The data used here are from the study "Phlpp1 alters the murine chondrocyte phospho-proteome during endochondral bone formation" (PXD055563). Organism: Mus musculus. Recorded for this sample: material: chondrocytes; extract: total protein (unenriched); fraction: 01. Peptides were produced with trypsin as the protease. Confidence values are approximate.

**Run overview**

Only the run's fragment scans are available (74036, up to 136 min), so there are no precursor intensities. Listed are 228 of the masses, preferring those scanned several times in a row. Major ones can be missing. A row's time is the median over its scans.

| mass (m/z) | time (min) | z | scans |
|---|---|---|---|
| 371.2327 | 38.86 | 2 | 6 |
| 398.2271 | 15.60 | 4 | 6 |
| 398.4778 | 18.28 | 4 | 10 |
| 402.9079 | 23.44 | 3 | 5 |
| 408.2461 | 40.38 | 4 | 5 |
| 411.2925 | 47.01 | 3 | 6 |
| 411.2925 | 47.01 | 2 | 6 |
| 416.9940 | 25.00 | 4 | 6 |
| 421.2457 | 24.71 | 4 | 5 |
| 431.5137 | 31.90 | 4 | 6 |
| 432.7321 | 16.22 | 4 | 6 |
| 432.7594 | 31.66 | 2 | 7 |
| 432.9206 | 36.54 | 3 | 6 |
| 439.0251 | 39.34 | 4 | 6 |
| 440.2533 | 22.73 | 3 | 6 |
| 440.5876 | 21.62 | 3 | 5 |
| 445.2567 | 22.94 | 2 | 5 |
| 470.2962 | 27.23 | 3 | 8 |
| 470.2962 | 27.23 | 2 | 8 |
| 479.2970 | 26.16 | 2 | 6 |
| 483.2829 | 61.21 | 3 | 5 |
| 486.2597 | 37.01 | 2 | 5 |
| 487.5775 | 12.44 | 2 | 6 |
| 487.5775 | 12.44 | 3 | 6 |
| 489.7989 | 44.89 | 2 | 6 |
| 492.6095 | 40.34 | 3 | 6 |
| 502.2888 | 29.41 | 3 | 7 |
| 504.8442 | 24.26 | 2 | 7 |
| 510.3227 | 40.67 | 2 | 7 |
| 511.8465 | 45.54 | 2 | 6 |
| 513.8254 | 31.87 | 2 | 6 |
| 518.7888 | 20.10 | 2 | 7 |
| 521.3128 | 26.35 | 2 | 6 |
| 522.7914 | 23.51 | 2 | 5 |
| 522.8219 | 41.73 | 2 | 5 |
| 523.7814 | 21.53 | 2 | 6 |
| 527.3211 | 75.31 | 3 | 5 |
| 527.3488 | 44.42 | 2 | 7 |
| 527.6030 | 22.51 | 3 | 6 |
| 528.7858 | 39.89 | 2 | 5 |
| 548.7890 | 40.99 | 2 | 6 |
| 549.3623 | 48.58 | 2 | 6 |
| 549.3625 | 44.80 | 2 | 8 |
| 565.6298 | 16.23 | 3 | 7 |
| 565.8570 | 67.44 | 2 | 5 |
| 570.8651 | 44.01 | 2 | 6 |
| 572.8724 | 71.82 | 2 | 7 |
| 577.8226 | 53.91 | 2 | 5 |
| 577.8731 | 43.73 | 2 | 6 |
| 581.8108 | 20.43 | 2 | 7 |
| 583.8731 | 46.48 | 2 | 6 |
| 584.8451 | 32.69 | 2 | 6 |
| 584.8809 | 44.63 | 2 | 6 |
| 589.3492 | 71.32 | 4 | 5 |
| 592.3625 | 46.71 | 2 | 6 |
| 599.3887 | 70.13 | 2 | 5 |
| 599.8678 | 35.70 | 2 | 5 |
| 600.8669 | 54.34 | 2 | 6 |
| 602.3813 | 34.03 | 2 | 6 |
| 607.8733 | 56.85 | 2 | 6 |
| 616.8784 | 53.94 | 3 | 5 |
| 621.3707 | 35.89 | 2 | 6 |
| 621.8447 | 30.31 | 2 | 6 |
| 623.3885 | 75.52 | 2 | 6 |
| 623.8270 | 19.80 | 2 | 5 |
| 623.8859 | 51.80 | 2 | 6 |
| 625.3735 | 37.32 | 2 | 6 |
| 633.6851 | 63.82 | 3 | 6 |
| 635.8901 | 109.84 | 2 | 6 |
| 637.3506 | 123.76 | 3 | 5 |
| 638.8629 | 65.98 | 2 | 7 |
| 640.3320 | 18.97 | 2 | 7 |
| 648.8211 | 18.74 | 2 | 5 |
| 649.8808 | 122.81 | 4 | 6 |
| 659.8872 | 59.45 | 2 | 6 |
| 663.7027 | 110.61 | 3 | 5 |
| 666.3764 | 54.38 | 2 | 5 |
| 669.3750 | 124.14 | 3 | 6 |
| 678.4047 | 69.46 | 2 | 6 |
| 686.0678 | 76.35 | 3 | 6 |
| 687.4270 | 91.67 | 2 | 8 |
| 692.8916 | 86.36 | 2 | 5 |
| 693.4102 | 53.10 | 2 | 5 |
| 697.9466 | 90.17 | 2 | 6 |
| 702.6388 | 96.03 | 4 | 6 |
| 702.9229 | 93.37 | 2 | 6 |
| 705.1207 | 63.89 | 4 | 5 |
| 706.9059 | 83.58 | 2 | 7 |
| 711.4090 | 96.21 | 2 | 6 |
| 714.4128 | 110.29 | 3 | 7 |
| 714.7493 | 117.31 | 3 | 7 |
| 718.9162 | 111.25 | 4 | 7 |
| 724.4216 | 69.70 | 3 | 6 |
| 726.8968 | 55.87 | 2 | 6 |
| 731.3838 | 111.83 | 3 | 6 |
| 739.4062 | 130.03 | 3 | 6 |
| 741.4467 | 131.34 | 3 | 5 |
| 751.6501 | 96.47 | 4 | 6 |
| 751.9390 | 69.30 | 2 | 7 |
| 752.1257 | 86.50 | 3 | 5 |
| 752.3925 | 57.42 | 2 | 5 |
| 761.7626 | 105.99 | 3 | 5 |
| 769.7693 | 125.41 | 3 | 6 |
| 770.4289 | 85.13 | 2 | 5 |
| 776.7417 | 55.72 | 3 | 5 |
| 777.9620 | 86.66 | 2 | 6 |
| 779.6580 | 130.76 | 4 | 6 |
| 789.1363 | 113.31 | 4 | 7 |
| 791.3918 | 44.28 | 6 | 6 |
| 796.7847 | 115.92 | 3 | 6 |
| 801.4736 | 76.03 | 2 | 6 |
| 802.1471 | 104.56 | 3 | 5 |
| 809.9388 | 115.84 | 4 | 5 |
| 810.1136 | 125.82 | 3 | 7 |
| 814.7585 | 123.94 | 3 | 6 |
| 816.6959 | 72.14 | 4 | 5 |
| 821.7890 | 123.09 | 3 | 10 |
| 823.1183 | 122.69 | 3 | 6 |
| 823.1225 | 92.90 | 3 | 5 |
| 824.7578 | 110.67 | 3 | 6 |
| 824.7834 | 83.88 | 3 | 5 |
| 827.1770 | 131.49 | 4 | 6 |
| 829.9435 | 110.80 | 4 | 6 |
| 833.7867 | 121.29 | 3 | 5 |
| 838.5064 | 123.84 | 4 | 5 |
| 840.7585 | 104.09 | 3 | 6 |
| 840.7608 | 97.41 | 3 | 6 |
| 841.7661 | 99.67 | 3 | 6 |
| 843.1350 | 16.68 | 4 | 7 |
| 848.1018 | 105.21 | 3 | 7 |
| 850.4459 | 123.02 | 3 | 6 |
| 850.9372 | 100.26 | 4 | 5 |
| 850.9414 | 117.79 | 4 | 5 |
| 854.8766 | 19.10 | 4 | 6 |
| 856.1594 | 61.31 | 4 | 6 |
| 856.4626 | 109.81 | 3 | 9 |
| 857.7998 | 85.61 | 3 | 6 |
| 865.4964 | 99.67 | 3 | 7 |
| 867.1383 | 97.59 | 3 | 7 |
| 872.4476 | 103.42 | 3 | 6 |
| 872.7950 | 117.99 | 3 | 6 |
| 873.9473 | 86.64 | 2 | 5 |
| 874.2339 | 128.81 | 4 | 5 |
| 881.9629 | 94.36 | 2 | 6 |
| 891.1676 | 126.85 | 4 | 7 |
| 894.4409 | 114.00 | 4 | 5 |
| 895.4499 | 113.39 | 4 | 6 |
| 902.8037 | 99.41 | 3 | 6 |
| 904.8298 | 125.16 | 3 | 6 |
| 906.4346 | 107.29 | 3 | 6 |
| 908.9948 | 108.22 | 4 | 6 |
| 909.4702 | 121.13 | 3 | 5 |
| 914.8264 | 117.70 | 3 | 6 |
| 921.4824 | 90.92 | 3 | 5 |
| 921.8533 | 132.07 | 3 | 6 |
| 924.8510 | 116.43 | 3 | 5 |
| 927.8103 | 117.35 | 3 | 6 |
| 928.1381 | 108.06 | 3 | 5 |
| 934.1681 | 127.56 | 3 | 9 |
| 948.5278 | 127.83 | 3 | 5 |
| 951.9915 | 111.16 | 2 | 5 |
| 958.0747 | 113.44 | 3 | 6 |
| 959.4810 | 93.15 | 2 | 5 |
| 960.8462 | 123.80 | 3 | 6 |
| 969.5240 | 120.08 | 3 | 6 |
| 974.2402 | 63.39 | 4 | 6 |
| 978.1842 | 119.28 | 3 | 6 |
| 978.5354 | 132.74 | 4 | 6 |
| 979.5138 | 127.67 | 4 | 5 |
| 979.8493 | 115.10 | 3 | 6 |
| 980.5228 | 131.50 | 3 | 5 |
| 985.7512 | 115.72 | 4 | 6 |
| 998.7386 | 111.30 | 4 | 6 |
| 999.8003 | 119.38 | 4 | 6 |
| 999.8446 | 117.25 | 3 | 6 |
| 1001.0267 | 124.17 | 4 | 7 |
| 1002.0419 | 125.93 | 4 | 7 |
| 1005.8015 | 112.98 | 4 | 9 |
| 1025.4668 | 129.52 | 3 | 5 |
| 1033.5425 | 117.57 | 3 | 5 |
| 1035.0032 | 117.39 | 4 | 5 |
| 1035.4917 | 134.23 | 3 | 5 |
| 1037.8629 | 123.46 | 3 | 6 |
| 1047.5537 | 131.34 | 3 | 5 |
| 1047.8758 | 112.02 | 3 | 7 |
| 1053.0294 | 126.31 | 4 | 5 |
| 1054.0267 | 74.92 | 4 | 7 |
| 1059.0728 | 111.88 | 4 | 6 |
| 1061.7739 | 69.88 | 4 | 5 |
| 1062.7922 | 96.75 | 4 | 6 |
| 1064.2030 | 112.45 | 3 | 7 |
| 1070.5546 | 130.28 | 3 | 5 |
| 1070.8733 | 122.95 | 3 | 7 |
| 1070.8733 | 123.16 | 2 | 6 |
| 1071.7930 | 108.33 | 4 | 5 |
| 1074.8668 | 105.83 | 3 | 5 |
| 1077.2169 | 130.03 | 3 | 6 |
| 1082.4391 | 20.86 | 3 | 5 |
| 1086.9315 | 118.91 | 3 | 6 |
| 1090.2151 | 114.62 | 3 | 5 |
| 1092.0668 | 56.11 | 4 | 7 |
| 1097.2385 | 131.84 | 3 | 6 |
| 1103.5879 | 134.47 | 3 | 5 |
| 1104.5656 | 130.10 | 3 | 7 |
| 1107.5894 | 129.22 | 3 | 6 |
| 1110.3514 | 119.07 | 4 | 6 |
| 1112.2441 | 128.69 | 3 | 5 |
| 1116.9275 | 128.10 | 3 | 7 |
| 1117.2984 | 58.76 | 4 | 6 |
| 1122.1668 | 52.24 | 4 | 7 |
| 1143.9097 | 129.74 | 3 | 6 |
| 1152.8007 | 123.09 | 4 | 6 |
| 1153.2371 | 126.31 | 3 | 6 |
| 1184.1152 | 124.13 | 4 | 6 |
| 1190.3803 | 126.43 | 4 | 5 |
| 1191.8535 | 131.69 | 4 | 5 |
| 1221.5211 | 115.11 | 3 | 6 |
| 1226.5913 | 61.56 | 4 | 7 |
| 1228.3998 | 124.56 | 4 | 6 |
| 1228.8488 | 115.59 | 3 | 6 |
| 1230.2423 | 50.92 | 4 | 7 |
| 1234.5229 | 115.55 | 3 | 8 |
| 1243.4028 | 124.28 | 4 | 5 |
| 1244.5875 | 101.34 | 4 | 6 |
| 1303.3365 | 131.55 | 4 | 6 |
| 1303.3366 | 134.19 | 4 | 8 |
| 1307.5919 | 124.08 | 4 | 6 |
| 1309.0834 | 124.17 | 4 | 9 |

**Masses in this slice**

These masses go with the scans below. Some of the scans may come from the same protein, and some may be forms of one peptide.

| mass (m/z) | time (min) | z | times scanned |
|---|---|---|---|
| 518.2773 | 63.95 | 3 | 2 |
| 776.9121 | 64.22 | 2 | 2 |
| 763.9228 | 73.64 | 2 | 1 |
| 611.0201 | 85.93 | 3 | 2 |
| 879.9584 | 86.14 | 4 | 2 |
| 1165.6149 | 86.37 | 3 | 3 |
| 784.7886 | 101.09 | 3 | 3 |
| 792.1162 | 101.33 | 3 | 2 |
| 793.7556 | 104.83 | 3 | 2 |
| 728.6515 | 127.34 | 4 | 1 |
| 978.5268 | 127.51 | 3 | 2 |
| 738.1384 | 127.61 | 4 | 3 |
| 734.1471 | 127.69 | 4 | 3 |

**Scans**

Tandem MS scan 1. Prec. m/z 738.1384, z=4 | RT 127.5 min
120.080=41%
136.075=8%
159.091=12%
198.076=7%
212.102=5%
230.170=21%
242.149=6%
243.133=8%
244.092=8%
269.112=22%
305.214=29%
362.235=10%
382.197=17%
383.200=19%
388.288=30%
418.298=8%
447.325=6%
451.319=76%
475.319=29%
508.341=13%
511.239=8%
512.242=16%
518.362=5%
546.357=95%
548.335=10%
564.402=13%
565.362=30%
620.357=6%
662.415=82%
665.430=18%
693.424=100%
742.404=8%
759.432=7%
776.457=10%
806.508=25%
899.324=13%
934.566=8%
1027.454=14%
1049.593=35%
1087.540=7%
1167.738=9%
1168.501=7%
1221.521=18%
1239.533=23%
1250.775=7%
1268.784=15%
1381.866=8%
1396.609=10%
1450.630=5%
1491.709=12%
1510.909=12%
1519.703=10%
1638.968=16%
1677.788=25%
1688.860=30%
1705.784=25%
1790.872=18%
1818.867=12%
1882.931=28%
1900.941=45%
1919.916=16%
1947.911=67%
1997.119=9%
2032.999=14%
Peaks accounted for: 451.319 is y1 | 565.362 is y2 | 662.415 is y3 | 776.457 is y4 | 1900.941 is y13 | 362.235 is b1 | 475.319 is b2 | 546.357 is b3 | 693.424 is b4 | 806.508 is b5 | 934.566 is b6 | 1049.593 is b7 | 1519.703 is b11 | 1705.784 is b12 | 1818.867 is b13 | 1947.911 is b14 | 548.335 is y2-NH3 | 759.432 is y4-NH3 | 1882.931 is y13-H2O | 447.325 is a2 | 518.362 is a3 | 665.430 is a4 | 1491.709 is a11 | 1677.788 is a12 | 1790.872 is a13 | 1919.916 is a14 | 212.102 is int. NP | 242.149 is int. IQ | 243.133 is int. IE | 244.092 is int. QD | 120.080 is immonium F | 136.075 is immonium Y | 159.091 is immonium W | 305.214 is cleaved tag
Ranking: {"[+304.2071]-GLAFIQDPDGYWIEILNPNK[+304.2071] with a calcium ion in place of two protons (+37.947 Da); the site is not settled": "good, 90%"}
From: Lactoylglutathione lyase (Glo1, Q9CPU0)

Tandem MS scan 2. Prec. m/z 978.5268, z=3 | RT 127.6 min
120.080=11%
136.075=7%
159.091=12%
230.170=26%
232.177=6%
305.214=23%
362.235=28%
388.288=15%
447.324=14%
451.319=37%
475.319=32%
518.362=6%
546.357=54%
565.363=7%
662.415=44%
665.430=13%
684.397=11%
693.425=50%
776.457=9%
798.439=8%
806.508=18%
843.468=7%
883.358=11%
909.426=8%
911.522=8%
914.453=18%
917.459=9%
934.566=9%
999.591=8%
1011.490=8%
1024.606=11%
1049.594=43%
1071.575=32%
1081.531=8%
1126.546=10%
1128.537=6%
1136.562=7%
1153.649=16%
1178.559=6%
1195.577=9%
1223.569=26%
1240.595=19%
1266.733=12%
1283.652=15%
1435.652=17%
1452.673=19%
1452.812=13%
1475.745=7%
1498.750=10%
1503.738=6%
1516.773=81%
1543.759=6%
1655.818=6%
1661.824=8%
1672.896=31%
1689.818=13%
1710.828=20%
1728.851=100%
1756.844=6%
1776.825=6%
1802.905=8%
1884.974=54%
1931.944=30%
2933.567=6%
Against scan 1, this peptide measures about 15.97 Da lighter. Shared peaks include scan 1's b4, b5, b6, b7, y1, y2, y3 and y4. Shifted by that mass: scan 1's b14 to 1931.944, y13 to 1884.974.
Peaks accounted for: 451.319 is y1 | 565.363 is y2 | 662.415 is y3 | 776.457 is y4 | 1153.649 is y7 | 1266.733 is y8 | 1452.812 is y9 | 1672.896 is y11 | 1884.974 is y13 | 362.235 is b1 | 475.319 is b2 | 546.357 is b3 | 693.425 is b4 | 806.508 is b5 | 934.566 is b6 | 1049.594 is b7 | 1931.944 is b14 | 447.324 is a2 | 518.362 is a3 | 665.430 is a4 | 2933.567 is parent | 120.080 is immonium F | 136.075 is immonium Y | 159.091 is immonium W | 305.214 is cleaved tag
Ranking: {"[+304.2071]-GLAFIQDPDGYWIEILNPNK[+304.2071] with a sodium ion in place of a proton (+21.982 Da) (unlocalised)": "good, 90%"}
From: Lactoylglutathione lyase (Glo1, Q9CPU0)

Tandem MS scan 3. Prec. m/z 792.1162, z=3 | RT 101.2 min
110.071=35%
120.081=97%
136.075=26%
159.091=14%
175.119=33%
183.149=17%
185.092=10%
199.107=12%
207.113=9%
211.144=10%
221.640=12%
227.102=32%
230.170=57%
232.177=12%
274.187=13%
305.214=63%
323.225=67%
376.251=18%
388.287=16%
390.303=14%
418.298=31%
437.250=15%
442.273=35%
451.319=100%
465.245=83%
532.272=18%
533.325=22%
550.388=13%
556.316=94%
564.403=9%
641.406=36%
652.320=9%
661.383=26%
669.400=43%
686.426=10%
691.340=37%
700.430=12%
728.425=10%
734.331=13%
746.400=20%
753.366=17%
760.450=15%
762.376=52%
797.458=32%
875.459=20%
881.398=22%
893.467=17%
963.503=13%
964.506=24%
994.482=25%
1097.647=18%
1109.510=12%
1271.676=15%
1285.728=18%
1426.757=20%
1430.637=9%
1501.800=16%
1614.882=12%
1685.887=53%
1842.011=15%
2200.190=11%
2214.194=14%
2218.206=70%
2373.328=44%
Peaks accounted for: 451.319 is y1 | 564.403 is y2 | 1097.647 is y7 | 1285.728 is y9 | 1501.800 is y11 | 1614.882 is y12 | 1842.011 is y15 | 418.298 is b1 | 533.325 is b2 | 661.383 is b4 | 760.450 is b5 | 390.303 is a1 | 305.214 is cleaved tag
Ranking: {"[+304.2071]-IDGAVISESTPIAETIK[+304.2071] and a sodium ion in place of a proton (+21.982 Da), position not fixed by the fragments": "good, 90%"}
From: Lamina-associated polypeptide 2, isoforms beta/delta/epsilon/gamma (Tmpo, Q61029)

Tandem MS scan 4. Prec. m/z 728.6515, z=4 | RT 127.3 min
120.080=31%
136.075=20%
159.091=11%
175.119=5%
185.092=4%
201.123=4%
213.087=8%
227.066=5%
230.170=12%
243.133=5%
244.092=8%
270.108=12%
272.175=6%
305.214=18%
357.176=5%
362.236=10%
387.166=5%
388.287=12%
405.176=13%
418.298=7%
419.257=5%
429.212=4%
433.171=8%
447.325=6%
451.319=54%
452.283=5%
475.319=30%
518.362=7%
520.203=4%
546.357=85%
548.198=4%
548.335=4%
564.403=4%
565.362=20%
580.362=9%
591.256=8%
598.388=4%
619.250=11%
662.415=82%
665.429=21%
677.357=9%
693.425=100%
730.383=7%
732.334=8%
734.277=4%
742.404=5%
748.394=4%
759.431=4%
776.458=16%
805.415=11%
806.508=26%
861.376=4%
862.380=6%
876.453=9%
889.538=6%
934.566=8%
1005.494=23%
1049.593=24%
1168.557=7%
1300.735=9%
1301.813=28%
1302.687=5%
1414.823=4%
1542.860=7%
Compared with scan 2, this peptide measures about 21.98 Da lighter. The peaks in common include that scan's b4, b5, b6, b7, y1, y2, y3 and y4.
Peaks accounted for: 451.319 is y1 | 565.362 is y2 | 662.415 is y3 | 776.458 is y4 | 889.538 is y5 | 362.236 is b1 | 475.319 is b2 | 546.357 is b3 | 693.425 is b4 | 806.508 is b5 | 934.566 is b6 | 1049.593 is b7 | 548.335 is y2-NH3 | 759.431 is y4-NH3 | 447.325 is a2 | 518.362 is a3 | 665.429 is a4 | 185.092 is int. DP-CO | 213.087 is int. DP | 243.133 is int. IE | 244.092 is int. QD | 270.108 is int. PDG | 357.176 is int. IQD | 429.212 is int. WIE | 433.171 is int. PDGY | 619.250 is int. PDGYW | 732.334 is int. PDGYWI | 120.080 is immonium F | 136.075 is immonium Y | 159.091 is immonium W | 305.214 is cleaved tag
Ranking: {"[+304.2071]-GLAFIQDPDGYWIEILNPNK[+304.2071]": "firm, 99%"}
From: Lactoylglutathione lyase (Glo1, Q9CPU0)
Likely interfering peptide: [+304.2071]-WGEAGAEYVVESTGVFTTM[+15.9949]EK[+304.2071] (4+, m/z 729.62): 580.362 is y2 | 677.357 is b3 | 748.394 is b4 | 805.415 is b5 | 876.453 is b6 | 1005.494 is b7 | 1168.557 is b8

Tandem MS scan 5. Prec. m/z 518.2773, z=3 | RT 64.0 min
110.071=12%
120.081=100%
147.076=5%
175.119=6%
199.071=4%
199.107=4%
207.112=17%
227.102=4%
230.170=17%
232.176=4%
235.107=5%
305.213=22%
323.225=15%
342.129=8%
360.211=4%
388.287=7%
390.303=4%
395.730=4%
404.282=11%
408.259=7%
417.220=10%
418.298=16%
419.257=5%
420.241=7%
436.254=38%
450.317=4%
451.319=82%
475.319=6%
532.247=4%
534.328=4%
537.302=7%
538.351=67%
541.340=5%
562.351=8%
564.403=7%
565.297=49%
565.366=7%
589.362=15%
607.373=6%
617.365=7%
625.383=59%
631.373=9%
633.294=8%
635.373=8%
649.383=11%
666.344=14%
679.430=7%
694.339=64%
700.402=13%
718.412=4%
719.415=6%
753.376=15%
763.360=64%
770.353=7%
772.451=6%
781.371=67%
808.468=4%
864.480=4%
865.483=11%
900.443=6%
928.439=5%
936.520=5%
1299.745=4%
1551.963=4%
Peaks accounted for: 451.319 is y1 | 538.351 is y2 | 625.383 is y3 | 772.451 is y4 | 436.254 is b1 | 565.297 is b2 | 694.339 is b3 | 781.371 is b4 | 928.439 is b5 | 607.373 is y3-H2O | 763.360 is b4-H2O | 408.259 is a1 | 537.302 is a2 | 666.344 is a3 | 753.376 is a4 | 900.443 is a5 | 207.112 is int. SF-CO | 235.107 is int. SF | 120.081 is immonium F | 305.213 is cleaved tag
Ranking: {"[+304.2071]-MEESFSSK[+304.2071]": "firm, 99%"}
From: Lamina-associated polypeptide 2, isoforms beta/delta/epsilon/gamma (Tmpo, Q61029)

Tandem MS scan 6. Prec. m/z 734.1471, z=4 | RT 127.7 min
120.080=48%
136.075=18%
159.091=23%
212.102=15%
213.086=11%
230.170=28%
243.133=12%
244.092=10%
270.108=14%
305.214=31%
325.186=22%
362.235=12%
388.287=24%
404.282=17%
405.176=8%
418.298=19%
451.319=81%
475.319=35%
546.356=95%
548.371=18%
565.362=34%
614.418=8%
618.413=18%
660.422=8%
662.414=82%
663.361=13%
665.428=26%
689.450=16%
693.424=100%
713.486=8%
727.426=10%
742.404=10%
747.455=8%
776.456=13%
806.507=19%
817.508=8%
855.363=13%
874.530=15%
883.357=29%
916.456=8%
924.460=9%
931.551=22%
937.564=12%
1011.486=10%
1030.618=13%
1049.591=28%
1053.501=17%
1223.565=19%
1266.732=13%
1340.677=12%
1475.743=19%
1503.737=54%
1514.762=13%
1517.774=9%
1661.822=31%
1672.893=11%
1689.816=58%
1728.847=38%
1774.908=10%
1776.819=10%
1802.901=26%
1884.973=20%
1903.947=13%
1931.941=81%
Same neutral mass as scan 2, at another charge and at about the same time. A modification may sit on another residue here, which would move the fragments between the two sites. The peaks in common include scan 2's b5, b7, b14, y1, y2, y3, y4 and y13.
Peaks accounted for: 451.319 is y1 | 565.362 is y2 | 662.414 is y3 | 776.456 is y4 | 1884.973 is y13 | 362.235 is b1 | 475.319 is b2 | 546.356 is b3 | 693.424 is b4 | 806.507 is b5 | 1049.591 is b7 | 1340.677 is b10 | 1503.737 is b11 | 1689.816 is b12 | 1802.901 is b13 | 1931.941 is b14 | 665.428 is a4 | 1475.743 is a11 | 1661.822 is a12 | 1774.908 is a13 | 1903.947 is a14 | 212.102 is int. NP | 213.086 is int. DP | 243.133 is int. IE | 244.092 is int. QD | 325.186 is int. LNP | 120.080 is immonium F | 136.075 is immonium Y | 159.091 is immonium W | 305.214 is cleaved tag
Ranking: {"[+304.2071]-GLAFIQDPDGYWIEILNPNK[+304.2071], carrying a sodium ion in place of a proton (+21.982 Da) at an undetermined site": "good, 90%"}
From: Lactoylglutathione lyase (Glo1, Q9CPU0)

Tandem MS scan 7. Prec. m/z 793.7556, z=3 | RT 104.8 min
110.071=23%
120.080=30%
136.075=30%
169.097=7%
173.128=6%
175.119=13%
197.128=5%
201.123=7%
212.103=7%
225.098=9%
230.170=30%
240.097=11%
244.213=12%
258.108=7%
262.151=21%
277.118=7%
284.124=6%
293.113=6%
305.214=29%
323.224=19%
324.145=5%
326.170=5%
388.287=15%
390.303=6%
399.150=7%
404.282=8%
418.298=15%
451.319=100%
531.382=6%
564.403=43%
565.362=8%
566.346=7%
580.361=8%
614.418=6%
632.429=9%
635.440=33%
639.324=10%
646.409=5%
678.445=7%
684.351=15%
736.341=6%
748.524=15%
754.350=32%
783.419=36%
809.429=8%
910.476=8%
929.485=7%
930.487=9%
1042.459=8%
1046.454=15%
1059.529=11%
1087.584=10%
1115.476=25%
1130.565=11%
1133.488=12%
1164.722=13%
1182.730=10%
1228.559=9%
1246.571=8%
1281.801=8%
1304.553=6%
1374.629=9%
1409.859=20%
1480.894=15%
Peaks accounted for: 451.319 is y1 | 564.403 is y2 | 635.440 is y3 | 748.524 is y4 | 225.098 is b2 | 639.324 is b6 | 754.350 is b7 | 1046.454 is b9 | 1133.488 is b10 | 1246.571 is b11 | 1374.629 is b12 | 736.341 is b7-H2O | 1115.476 is b10-H2O | 1228.559 is b11-H2O | 173.128 is int. SL-CO | 201.123 is int. SL | 240.097 is int. QE-H2O | 258.108 is int. QE | 293.113 is int. YE | 326.170 is int. PLD | 110.071 is immonium H | 120.080 is immonium F | 136.075 is immonium Y | 305.214 is cleaved tag
Ranking: {"HSFGPLDYESLQQELALK[+304.2071]": "firm, 99%"}
From: Isoform 2 of Glutaminase kidney isoform, mitochondrial (Gls, D3Z7P3-2)

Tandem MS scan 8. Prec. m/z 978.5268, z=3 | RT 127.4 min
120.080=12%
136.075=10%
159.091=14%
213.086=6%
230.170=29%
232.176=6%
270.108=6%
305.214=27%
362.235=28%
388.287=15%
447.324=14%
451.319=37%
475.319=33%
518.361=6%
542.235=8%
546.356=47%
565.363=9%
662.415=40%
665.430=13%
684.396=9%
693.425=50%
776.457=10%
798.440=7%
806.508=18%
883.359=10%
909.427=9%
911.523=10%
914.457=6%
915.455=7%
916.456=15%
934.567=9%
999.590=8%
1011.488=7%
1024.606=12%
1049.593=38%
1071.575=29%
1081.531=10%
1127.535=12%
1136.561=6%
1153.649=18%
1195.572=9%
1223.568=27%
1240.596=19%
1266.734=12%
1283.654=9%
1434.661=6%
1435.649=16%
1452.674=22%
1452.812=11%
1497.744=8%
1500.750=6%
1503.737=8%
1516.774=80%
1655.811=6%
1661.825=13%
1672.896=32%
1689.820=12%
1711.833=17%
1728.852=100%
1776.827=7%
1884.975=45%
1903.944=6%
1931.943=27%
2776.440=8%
Same neutral mass and time as scan 6, whose b7, b11, b12, b14, y2, y3, y4 and y13 recur. So it is probably the same peptide, though this scan can't settle it alone.
Peaks accounted for: -
Ranking: unknown

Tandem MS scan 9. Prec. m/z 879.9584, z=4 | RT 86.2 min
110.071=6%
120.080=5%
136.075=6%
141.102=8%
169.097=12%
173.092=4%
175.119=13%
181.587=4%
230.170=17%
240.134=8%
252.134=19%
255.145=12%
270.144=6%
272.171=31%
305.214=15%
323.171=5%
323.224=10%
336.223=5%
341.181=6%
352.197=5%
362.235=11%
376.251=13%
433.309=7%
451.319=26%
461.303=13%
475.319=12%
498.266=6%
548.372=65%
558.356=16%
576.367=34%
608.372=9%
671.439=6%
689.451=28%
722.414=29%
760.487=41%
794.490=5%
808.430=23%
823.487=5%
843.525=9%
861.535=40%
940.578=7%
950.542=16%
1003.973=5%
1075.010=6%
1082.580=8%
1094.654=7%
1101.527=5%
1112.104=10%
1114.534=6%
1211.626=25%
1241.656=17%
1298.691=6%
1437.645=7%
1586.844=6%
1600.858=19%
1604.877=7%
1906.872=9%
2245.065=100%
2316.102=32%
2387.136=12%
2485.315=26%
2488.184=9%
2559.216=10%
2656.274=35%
Peaks accounted for: 175.119 is y1 | 272.171 is y2 | 498.266 is y4 | 808.430 is y8 | 1906.872 is y19 | 2245.065 is y23 | 2316.102 is y24 | 2387.136 is y25 | 2488.184 is y26 | 2559.216 is y27 | 2656.274 is y28 | 376.251 is b1 | 475.319 is b2 | 576.367 is b3 | 689.451 is b4 | 760.487 is b5 | 861.535 is b6 | 255.145 is y2-NH3 | 558.356 is b3-H2O | 671.439 is b4-H2O | 843.525 is b6-H2O | 940.578 is b7-H2O | 548.372 is a3 | 141.102 is int. PA-CO | 169.097 is int. PA | 173.092 is int. AT | 240.134 is int. AAP | 252.134 is int. ATP-H2O | 270.144 is int. ATP | 341.181 is int. ATPA | 305.214 is cleaved tag
Ranking: {"[+304.2071]-AVTIATPATAAPAAVSAATTTSAQEEPAAAPEPR with a sodium ion in place of a proton (+21.982 Da) (unlocalised)": "tentative, 40%"}
From: Serine/arginine repetitive matrix protein 1 (Srrm1, Q52KI8), if the peptide is right

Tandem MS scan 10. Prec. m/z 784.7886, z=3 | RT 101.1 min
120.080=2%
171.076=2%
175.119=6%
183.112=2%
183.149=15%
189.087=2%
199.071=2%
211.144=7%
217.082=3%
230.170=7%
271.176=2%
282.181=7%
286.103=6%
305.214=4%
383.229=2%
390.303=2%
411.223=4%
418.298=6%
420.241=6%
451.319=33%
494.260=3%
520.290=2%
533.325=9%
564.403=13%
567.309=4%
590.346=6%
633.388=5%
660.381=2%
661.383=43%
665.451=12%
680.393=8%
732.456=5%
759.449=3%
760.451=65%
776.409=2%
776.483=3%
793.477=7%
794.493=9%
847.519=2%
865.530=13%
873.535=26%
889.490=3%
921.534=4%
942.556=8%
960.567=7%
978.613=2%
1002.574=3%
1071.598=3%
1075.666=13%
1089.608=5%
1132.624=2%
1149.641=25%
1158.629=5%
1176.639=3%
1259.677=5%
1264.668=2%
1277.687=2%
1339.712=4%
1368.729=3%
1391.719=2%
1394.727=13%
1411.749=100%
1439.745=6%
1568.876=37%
Against scan 3, the neutral mass is about 21.98 Da lighter. Recurring here: scan 3's b1, b2, b4, b5, y1 and y2. Moved by the same mass: that scan's y7 to 1075.666.
Peaks accounted for: 451.319 is y1 | 564.403 is y2 | 665.451 is y3 | 794.493 is y4 | 865.530 is y5 | 978.613 is y6 | 1075.666 is y7 | 418.298 is b1 | 533.325 is b2 | 590.346 is b3 | 661.383 is b4 | 760.451 is b5 | 873.535 is b6 | 960.567 is b7 | 1089.608 is b8 | 1176.639 is b9 | 1277.687 is b10 | 776.483 is y4-H2O | 847.519 is y5-H2O | 942.556 is b7-H2O | 1071.598 is b8-H2O | 1158.629 is b9-H2O | 1259.677 is b10-H2O | 390.303 is a1 | 633.388 is a4 | 732.456 is a5 | 171.076 is int. ST-H2O | 183.149 is int. PI-CO | 189.087 is int. ST | 199.071 is int. SE-H2O | 211.144 is int. PI | 217.082 is int. SE | 282.181 is int. PIA | 383.229 is int. TPIA | 411.223 is int. PIAE | 305.214 is cleaved tag
Ranking: {"[+304.2071]-IDGAVISESTPIAETIK[+304.2071]": "firm, 99%"}
From: Lamina-associated polypeptide 2, isoforms beta/delta/epsilon/gamma (Tmpo, Q61029)
Likely interfering peptide: [+304.2071]-DFLLQQTMLR (2+, m/z 784.94): 175.119 is y1 | 520.290 is y4 | 567.309 is b2 | 680.393 is b3 | 776.409 is y6 | 793.477 is b4 | 889.490 is y7 | 921.534 is b5 | 1002.574 is y8 | 1149.641 is y9

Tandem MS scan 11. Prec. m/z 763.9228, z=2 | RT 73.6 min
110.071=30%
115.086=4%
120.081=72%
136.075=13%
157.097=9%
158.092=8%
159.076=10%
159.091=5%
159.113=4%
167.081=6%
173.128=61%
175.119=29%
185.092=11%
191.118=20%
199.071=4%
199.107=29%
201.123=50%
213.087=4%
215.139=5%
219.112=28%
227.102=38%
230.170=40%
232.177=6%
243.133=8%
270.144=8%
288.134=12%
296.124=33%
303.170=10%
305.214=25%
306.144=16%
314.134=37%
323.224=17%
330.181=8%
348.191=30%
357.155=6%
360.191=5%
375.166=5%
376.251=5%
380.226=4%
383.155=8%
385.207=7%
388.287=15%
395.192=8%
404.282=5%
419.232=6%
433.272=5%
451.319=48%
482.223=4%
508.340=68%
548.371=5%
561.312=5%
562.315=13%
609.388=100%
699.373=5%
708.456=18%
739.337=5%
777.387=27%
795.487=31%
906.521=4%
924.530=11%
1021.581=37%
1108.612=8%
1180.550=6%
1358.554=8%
Peaks accounted for: 451.319 is y1 | 508.340 is y2 | 609.388 is y3 | 708.456 is y4 | 795.487 is y5 | 924.530 is y6 | 1021.581 is y7 | 1108.612 is y8 | 201.123 is b2 | 348.191 is b3 | 419.232 is b4 | 906.521 is y6-H2O | 330.181 is b3-H2O | 173.128 is a2 | 157.097 is int. SP-CO | 159.076 is int. AS | 167.081 is int. SP-H2O | 185.092 is int. SP | 191.118 is int. FA-CO | 199.107 is int. PE-CO | 219.112 is int. FA | 227.102 is int. PE | 288.134 is int. FAS-H2O | 296.124 is int. SPE-H2O | 306.144 is int. FAS | 314.134 is int. SPE | 120.081 is immonium F | 305.214 is cleaved tag
Ranking: {"SIFASPESVTGK[+304.2071]": "firm, 99%"}
From: Survival of motor neuron-related-splicing factor 30 (Smndc1, Q8BGT7)

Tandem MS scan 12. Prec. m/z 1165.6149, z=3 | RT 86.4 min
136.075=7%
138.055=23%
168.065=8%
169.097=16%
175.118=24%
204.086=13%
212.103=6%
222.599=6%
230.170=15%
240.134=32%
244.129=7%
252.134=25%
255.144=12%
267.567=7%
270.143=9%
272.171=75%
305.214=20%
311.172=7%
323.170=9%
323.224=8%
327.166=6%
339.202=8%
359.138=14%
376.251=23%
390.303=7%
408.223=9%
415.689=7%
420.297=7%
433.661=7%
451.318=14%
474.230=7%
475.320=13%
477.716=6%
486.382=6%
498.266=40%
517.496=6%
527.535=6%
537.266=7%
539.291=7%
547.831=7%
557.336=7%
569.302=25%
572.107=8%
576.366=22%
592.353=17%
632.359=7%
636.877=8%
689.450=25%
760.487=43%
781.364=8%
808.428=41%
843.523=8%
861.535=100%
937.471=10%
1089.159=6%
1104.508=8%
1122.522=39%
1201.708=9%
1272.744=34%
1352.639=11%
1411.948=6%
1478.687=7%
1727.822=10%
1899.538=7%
Peaks accounted for: 175.118 is y1 | 272.171 is y2 | 498.266 is y4 | 569.302 is y5 | 808.428 is y8 | 937.471 is y9 | 1352.639 is y13 | 376.251 is b1 | 475.320 is b2 | 576.366 is b3 | 689.450 is b4 | 760.487 is b5 | 861.535 is b6 | 1201.708 is b10 | 1272.744 is b11 | 255.144 is y2-NH3 | 843.523 is b6-H2O | 169.097 is int. PA | 240.134 is int. AAP | 244.129 is int. ATA | 252.134 is int. ATP-H2O | 270.143 is int. ATP | 311.172 is int. AAPA | 339.202 is int. PAAV | 408.223 is int. PAAAP | 537.266 is int. PAAAPE | 305.214 is cleaved tag
Ranking: {"[+304.2071]-AVTIATPATAAPAAVSAATTTSAQEEPAAAPEPR": "good, 90%"}
From: Serine/arginine repetitive matrix protein 1 (Srrm1, Q52KI8)

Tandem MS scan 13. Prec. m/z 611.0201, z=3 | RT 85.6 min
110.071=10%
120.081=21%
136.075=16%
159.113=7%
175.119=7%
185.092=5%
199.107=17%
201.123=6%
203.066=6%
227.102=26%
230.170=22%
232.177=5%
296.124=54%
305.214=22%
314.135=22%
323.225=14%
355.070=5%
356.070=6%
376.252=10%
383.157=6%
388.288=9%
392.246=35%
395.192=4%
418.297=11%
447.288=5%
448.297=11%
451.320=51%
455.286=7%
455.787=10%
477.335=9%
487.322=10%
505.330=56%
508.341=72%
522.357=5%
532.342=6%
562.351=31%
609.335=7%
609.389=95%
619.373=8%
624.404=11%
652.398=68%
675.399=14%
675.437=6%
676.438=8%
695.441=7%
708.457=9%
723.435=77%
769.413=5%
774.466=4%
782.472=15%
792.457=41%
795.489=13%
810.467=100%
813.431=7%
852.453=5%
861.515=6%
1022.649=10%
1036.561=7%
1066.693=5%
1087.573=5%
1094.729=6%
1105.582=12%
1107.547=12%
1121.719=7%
Compared with scan 11, this peptide measures about 304.21 Da heavier. Shared peaks include that scan's y1, y2, y3, y4 and y5. Moved by the same mass: that scan's b2 to 505.330, b3 to 652.398, b4 to 723.435.
Peaks accounted for: 451.320 is y1 | 508.341 is y2 | 609.389 is y3 | 708.457 is y4 | 795.489 is y5 | 392.246 is b1 | 505.330 is b2 | 652.398 is b3 | 723.435 is b4 | 810.467 is b5 | 1036.561 is b7 | 487.322 is b2-H2O | 792.457 is b5-H2O | 1105.582 is b8-H2O | 477.335 is a2 | 624.404 is a3 | 695.441 is a4 | 782.472 is a5 | 185.092 is int. SP | 199.107 is int. PE-CO | 201.123 is int. VT | 227.102 is int. PE | 296.124 is int. SPE-H2O | 314.135 is int. SPE | 120.081 is immonium F | 305.214 is cleaved tag
Ranking: {"[+304.2071]-SIFASPESVTGK[+304.2071]": "firm, 99%"}
From: Survival of motor neuron-related-splicing factor 30 (Smndc1, Q8BGT7)

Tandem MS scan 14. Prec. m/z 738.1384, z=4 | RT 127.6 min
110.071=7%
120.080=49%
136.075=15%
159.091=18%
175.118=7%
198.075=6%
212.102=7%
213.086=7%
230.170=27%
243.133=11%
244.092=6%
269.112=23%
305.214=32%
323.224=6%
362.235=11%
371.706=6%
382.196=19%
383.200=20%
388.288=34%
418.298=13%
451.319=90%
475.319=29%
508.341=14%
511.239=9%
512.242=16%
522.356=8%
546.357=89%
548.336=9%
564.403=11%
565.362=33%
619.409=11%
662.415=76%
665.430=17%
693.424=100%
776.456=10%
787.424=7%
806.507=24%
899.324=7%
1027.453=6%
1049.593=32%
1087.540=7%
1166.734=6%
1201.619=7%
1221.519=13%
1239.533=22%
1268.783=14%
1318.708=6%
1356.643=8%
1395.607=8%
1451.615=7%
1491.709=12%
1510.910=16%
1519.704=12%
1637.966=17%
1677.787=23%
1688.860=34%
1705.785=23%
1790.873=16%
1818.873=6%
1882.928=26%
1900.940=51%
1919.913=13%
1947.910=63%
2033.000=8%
Same precursor as scan 1 and at about the same time. Shared peaks include that scan's b12, b13, b14, y1, y2, y3, y4 and y13.
Peaks accounted for: 451.319 is y1 | 565.362 is y2 | 662.415 is y3 | 776.456 is y4 | 1900.940 is y13 | 362.235 is b1 | 475.319 is b2 | 546.357 is b3 | 693.424 is b4 | 806.507 is b5 | 1049.593 is b7 | 1356.643 is b10 | 1519.704 is b11 | 1705.785 is b12 | 1818.873 is b13 | 1947.910 is b14 | 548.336 is y2-NH3 | 1882.928 is y13-H2O | 665.430 is a4 | 1491.709 is a11 | 1677.787 is a12 | 1790.873 is a13 | 1919.913 is a14 | 212.102 is int. NP | 213.086 is int. DP | 243.133 is int. IE | 244.092 is int. QD | 120.080 is immonium F | 136.075 is immonium Y | 159.091 is immonium W | 305.214 is cleaved tag
Ranking: {"[+304.2071]-GLAFIQDPDGYWIEILNPNK[+304.2071] with a calcium ion in place of two protons (+37.947 Da); the site is not settled": "good, 90%"}
From: Lactoylglutathione lyase (Glo1, Q9CPU0)

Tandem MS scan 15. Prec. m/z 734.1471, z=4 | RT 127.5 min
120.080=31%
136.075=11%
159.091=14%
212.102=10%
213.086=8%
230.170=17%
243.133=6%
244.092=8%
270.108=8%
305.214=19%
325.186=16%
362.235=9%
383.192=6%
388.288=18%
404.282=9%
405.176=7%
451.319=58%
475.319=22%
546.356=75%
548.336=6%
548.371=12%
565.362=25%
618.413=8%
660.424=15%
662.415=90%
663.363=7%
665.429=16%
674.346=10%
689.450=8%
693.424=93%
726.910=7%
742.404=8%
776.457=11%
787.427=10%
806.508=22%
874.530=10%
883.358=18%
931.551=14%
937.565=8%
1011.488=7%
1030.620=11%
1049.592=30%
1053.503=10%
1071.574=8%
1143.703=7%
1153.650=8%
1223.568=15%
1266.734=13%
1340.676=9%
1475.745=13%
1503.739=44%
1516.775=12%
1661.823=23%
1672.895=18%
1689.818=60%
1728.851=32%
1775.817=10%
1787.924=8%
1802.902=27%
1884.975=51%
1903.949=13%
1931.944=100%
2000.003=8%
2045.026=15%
The same precursor as scan 6 and at about the same time. Shared peaks include that scan's b12, b13, b14, y1, y2, y3, y4 and y13.
Peaks accounted for: 451.319 is y1 | 565.362 is y2 | 662.415 is y3 | 776.457 is y4 | 1787.924 is y12 | 1884.975 is y13 | 2000.003 is y14 | 362.235 is b1 | 475.319 is b2 | 546.356 is b3 | 693.424 is b4 | 806.508 is b5 | 1049.592 is b7 | 1340.676 is b10 | 1503.739 is b11 | 1689.818 is b12 | 1802.902 is b13 | 1931.944 is b14 | 2045.026 is b15 | 548.336 is y2-NH3 | 665.429 is a4 | 1475.745 is a11 | 1661.823 is a12 | 1903.949 is a14 | 212.102 is int. NP | 213.086 is int. DP | 243.133 is int. IE | 244.092 is int. QD | 325.186 is int. LNP | 120.080 is immonium F | 136.075 is immonium Y | 159.091 is immonium W | 305.214 is cleaved tag
Ranking: {"[+304.2071]-GLAFIQDPDGYWIEILNPNK[+304.2071] plus a sodium ion in place of a proton (+21.982 Da), site not determined": "good, 90%"}
From: Lactoylglutathione lyase (Glo1, Q9CPU0)

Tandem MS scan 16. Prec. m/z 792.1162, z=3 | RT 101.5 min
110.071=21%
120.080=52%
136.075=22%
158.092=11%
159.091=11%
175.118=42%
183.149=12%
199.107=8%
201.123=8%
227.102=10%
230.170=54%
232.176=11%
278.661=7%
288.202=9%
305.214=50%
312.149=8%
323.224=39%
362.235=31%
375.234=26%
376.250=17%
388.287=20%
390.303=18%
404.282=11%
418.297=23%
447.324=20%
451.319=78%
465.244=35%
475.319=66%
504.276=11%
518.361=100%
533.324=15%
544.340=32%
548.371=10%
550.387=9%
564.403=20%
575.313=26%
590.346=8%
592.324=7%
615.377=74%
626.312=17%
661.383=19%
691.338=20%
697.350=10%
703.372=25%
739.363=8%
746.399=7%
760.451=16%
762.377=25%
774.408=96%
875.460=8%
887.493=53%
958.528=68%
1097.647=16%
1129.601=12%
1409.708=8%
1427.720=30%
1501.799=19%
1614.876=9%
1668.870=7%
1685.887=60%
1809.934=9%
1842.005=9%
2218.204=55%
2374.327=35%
Peaks accounted for: 451.319 is y1 | 564.403 is y2 | 1097.647 is y7 | 1501.799 is y11 | 1614.876 is y12 | 1842.005 is y15 | 418.297 is b1 | 533.324 is b2 | 590.346 is b3 | 661.383 is b4 | 760.451 is b5 | 390.303 is a1 | 2374.327 is parent | 305.214 is cleaved tag
Ranking: {"[+304.2071]-IDGAVISESTPIAETIK[+304.2071] + a sodium ion in place of a proton (+21.982 Da) (site open)": "tentative, 40%"}
From: Lamina-associated polypeptide 2, isoforms beta/delta/epsilon/gamma (Tmpo, Q61029), if the peptide is right

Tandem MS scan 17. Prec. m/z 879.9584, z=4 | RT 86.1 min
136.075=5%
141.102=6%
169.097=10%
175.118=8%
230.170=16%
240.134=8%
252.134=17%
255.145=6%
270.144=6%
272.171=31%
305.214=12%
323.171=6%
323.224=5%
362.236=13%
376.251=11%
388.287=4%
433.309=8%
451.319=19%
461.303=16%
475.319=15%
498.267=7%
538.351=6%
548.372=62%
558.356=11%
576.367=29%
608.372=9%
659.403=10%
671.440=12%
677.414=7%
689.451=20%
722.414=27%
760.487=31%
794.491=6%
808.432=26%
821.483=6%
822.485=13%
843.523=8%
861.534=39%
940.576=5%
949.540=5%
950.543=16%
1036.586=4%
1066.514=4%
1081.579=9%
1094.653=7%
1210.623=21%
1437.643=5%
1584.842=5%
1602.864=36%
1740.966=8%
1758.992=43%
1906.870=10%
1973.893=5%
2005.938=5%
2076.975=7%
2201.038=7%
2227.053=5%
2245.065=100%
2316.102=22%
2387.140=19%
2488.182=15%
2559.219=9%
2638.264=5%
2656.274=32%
Compared with scan 12, the neutral mass is about 21.98 Da heavier. Shared peaks include scan 12's b3, b4, b5, b6, y1, y2, y4 and y8.
Peaks accounted for: 175.118 is y1 | 272.171 is y2 | 498.267 is y4 | 808.432 is y8 | 1906.870 is y19 | 2005.938 is y20 | 2076.975 is y21 | 2245.065 is y23 | 2316.102 is y24 | 2387.140 is y25 | 2488.182 is y26 | 2559.219 is y27 | 2656.274 is y28 | 376.251 is b1 | 475.319 is b2 | 576.367 is b3 | 689.451 is b4 | 760.487 is b5 | 861.534 is b6 | 255.145 is y2-NH3 | 2227.053 is y23-H2O | 2638.264 is y28-H2O | 558.356 is b3-H2O | 671.440 is b4-H2O | 843.523 is b6-H2O | 940.576 is b7-H2O | 548.372 is a3 | 141.102 is int. PA-CO | 169.097 is int. PA | 240.134 is int. AAP | 252.134 is int. ATP-H2O | 270.144 is int. ATP | 305.214 is cleaved tag
Ranking: {"[+304.2071]-AVTIATPATAAPAAVSAATTTSAQEEPAAAPEPR + a sodium ion in place of a proton (+21.982 Da) (site open)": "good, 90%"}
From: Serine/arginine repetitive matrix protein 1 (Srrm1, Q52KI8)

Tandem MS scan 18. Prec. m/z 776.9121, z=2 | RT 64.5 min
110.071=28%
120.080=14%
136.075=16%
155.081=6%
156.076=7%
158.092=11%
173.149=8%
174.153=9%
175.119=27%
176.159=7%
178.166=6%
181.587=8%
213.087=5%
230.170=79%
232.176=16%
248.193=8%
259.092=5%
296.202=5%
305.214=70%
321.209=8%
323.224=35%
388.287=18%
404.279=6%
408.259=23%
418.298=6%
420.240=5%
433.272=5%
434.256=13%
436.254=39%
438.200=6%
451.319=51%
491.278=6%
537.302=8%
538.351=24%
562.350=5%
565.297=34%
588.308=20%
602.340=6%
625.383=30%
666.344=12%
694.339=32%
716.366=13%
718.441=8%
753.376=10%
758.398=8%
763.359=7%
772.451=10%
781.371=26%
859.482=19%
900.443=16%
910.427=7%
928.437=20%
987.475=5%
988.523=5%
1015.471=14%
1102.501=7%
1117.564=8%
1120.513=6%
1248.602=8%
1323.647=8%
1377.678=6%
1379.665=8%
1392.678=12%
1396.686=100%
Same neutral mass as scan 5, in a different charge state. Recurring here: that scan's b2, b3, b4, b5, y1, y2, y3 and y4.
Peaks accounted for: 451.319 is y1 | 538.351 is y2 | 625.383 is y3 | 772.451 is y4 | 859.482 is y5 | 988.523 is y6 | 1117.564 is y7 | 436.254 is b1 | 565.297 is b2 | 694.339 is b3 | 781.371 is b4 | 928.437 is b5 | 1015.471 is b6 | 1102.501 is b7 | 763.359 is b4-H2O | 910.427 is b5-H2O | 408.259 is a1 | 537.302 is a2 | 666.344 is a3 | 753.376 is a4 | 900.443 is a5 | 987.475 is a6 | 120.080 is immonium F | 305.214 is cleaved tag
Ranking: {"[+304.2071]-MEESFSSK[+304.2071]": "firm, 99%"}
From: Lamina-associated polypeptide 2, isoforms beta/delta/epsilon/gamma (Tmpo, Q61029)

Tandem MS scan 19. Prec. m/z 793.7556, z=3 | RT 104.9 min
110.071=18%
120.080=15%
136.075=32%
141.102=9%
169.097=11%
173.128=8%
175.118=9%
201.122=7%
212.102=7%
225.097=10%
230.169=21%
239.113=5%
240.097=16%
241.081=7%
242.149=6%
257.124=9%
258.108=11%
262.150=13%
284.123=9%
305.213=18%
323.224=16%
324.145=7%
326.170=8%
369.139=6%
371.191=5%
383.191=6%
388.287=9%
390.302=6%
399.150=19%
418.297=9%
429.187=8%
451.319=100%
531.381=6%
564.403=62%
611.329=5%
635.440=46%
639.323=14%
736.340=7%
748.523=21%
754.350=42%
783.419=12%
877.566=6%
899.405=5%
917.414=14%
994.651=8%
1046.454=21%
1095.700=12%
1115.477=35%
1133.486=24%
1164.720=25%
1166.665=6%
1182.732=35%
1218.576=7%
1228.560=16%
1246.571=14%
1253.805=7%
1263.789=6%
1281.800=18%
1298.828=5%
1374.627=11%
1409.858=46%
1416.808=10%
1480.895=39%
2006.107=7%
Same precursor as scan 7 and at about the same time. The peaks in common include scan 7's b9, b10, b11, b12, y1, y2, y3 and y4.
Peaks accounted for: 451.319 is y1 | 564.403 is y2 | 635.440 is y3 | 748.523 is y4 | 877.566 is y5 | 225.097 is b2 | 429.187 is b4 | 639.323 is b6 | 754.350 is b7 | 917.414 is b8 | 1046.454 is b9 | 1133.486 is b10 | 1246.571 is b11 | 1374.627 is b12 | 736.340 is b7-H2O | 899.405 is b8-H2O | 1115.477 is b10-H2O | 1228.560 is b11-H2O | 611.329 is a6 | 1218.576 is a11 | 173.128 is int. SL-CO | 201.122 is int. SL | 240.097 is int. QE-H2O | 242.149 is int. LQ | 257.124 is int. QQ | 258.108 is int. QE | 326.170 is int. PLD | 371.191 is int. QEL | 383.191 is int. GPLD | 110.071 is immonium H | 120.080 is immonium F | 136.075 is immonium Y | 305.213 is cleaved tag
Ranking: {"HSFGPLDYESLQQELALK[+304.2071]": "firm, 99%"}
From: Isoform 2 of Glutaminase kidney isoform, mitochondrial (Gls, D3Z7P3-2)

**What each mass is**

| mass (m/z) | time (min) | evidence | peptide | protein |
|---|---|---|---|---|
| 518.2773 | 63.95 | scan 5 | [+304.2071]-MEESFSSK[+304.2071] | Tmpo |
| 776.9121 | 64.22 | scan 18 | [+304.2071]-MEESFSSK[+304.2071] | Tmpo |
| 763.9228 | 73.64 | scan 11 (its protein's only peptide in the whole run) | SIFASPESVTGK[+304.2071] | Smndc1 (rests on one peptide) |
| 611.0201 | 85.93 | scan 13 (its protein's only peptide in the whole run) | [+304.2071]-SIFASPESVTGK[+304.2071] | Smndc1 (rests on one peptide) |
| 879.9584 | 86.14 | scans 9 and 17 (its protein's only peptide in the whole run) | [+304.2071]-AVTIATPATAAPAAVSAATTTSAQEEPAAAPEPR + a sodium ion in place of a proton (+21.982 Da) (site open) | Srrm1 (rests on one peptide) |
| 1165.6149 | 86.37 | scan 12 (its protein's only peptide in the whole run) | [+304.2071]-AVTIATPATAAPAAVSAATTTSAQEEPAAAPEPR | Srrm1 (rests on one peptide) |
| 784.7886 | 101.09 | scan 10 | [+304.2071]-IDGAVISESTPIAETIK[+304.2071] | Tmpo |
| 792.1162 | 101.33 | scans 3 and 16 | [+304.2071]-IDGAVISESTPIAETIK[+304.2071] and a sodium ion in place of a proton (+21.982 Da), position not fixed by the fragments | Tmpo |
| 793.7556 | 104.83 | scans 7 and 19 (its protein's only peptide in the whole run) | HSFGPLDYESLQQELALK[+304.2071] | Gls (rests on one peptide) |
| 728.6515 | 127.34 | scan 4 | [+304.2071]-GLAFIQDPDGYWIEILNPNK[+304.2071] | Glo1 |
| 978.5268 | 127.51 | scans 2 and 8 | [+304.2071]-GLAFIQDPDGYWIEILNPNK[+304.2071], carrying a sodium ion in place of a proton (+21.982 Da) at an undetermined site | Glo1 |
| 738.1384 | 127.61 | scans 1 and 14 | [+304.2071]-GLAFIQDPDGYWIEILNPNK[+304.2071] with a calcium ion in place of two protons (+37.947 Da); the site is not settled | Glo1 |
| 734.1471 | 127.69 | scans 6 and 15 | [+304.2071]-GLAFIQDPDGYWIEILNPNK[+304.2071] and a sodium ion in place of a proton (+21.982 Da), position not fixed by the fragments | Glo1 |

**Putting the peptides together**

- Scans 3, 5, 10 and 18: 2 peptides of Lamina-associated polypeptide 2, isoforms beta/delta/epsilon/gamma (Tmpo, Q61029). These scans cover residues 269-285 and 381-388 of its 452 residues. Scan 16 may belong here too.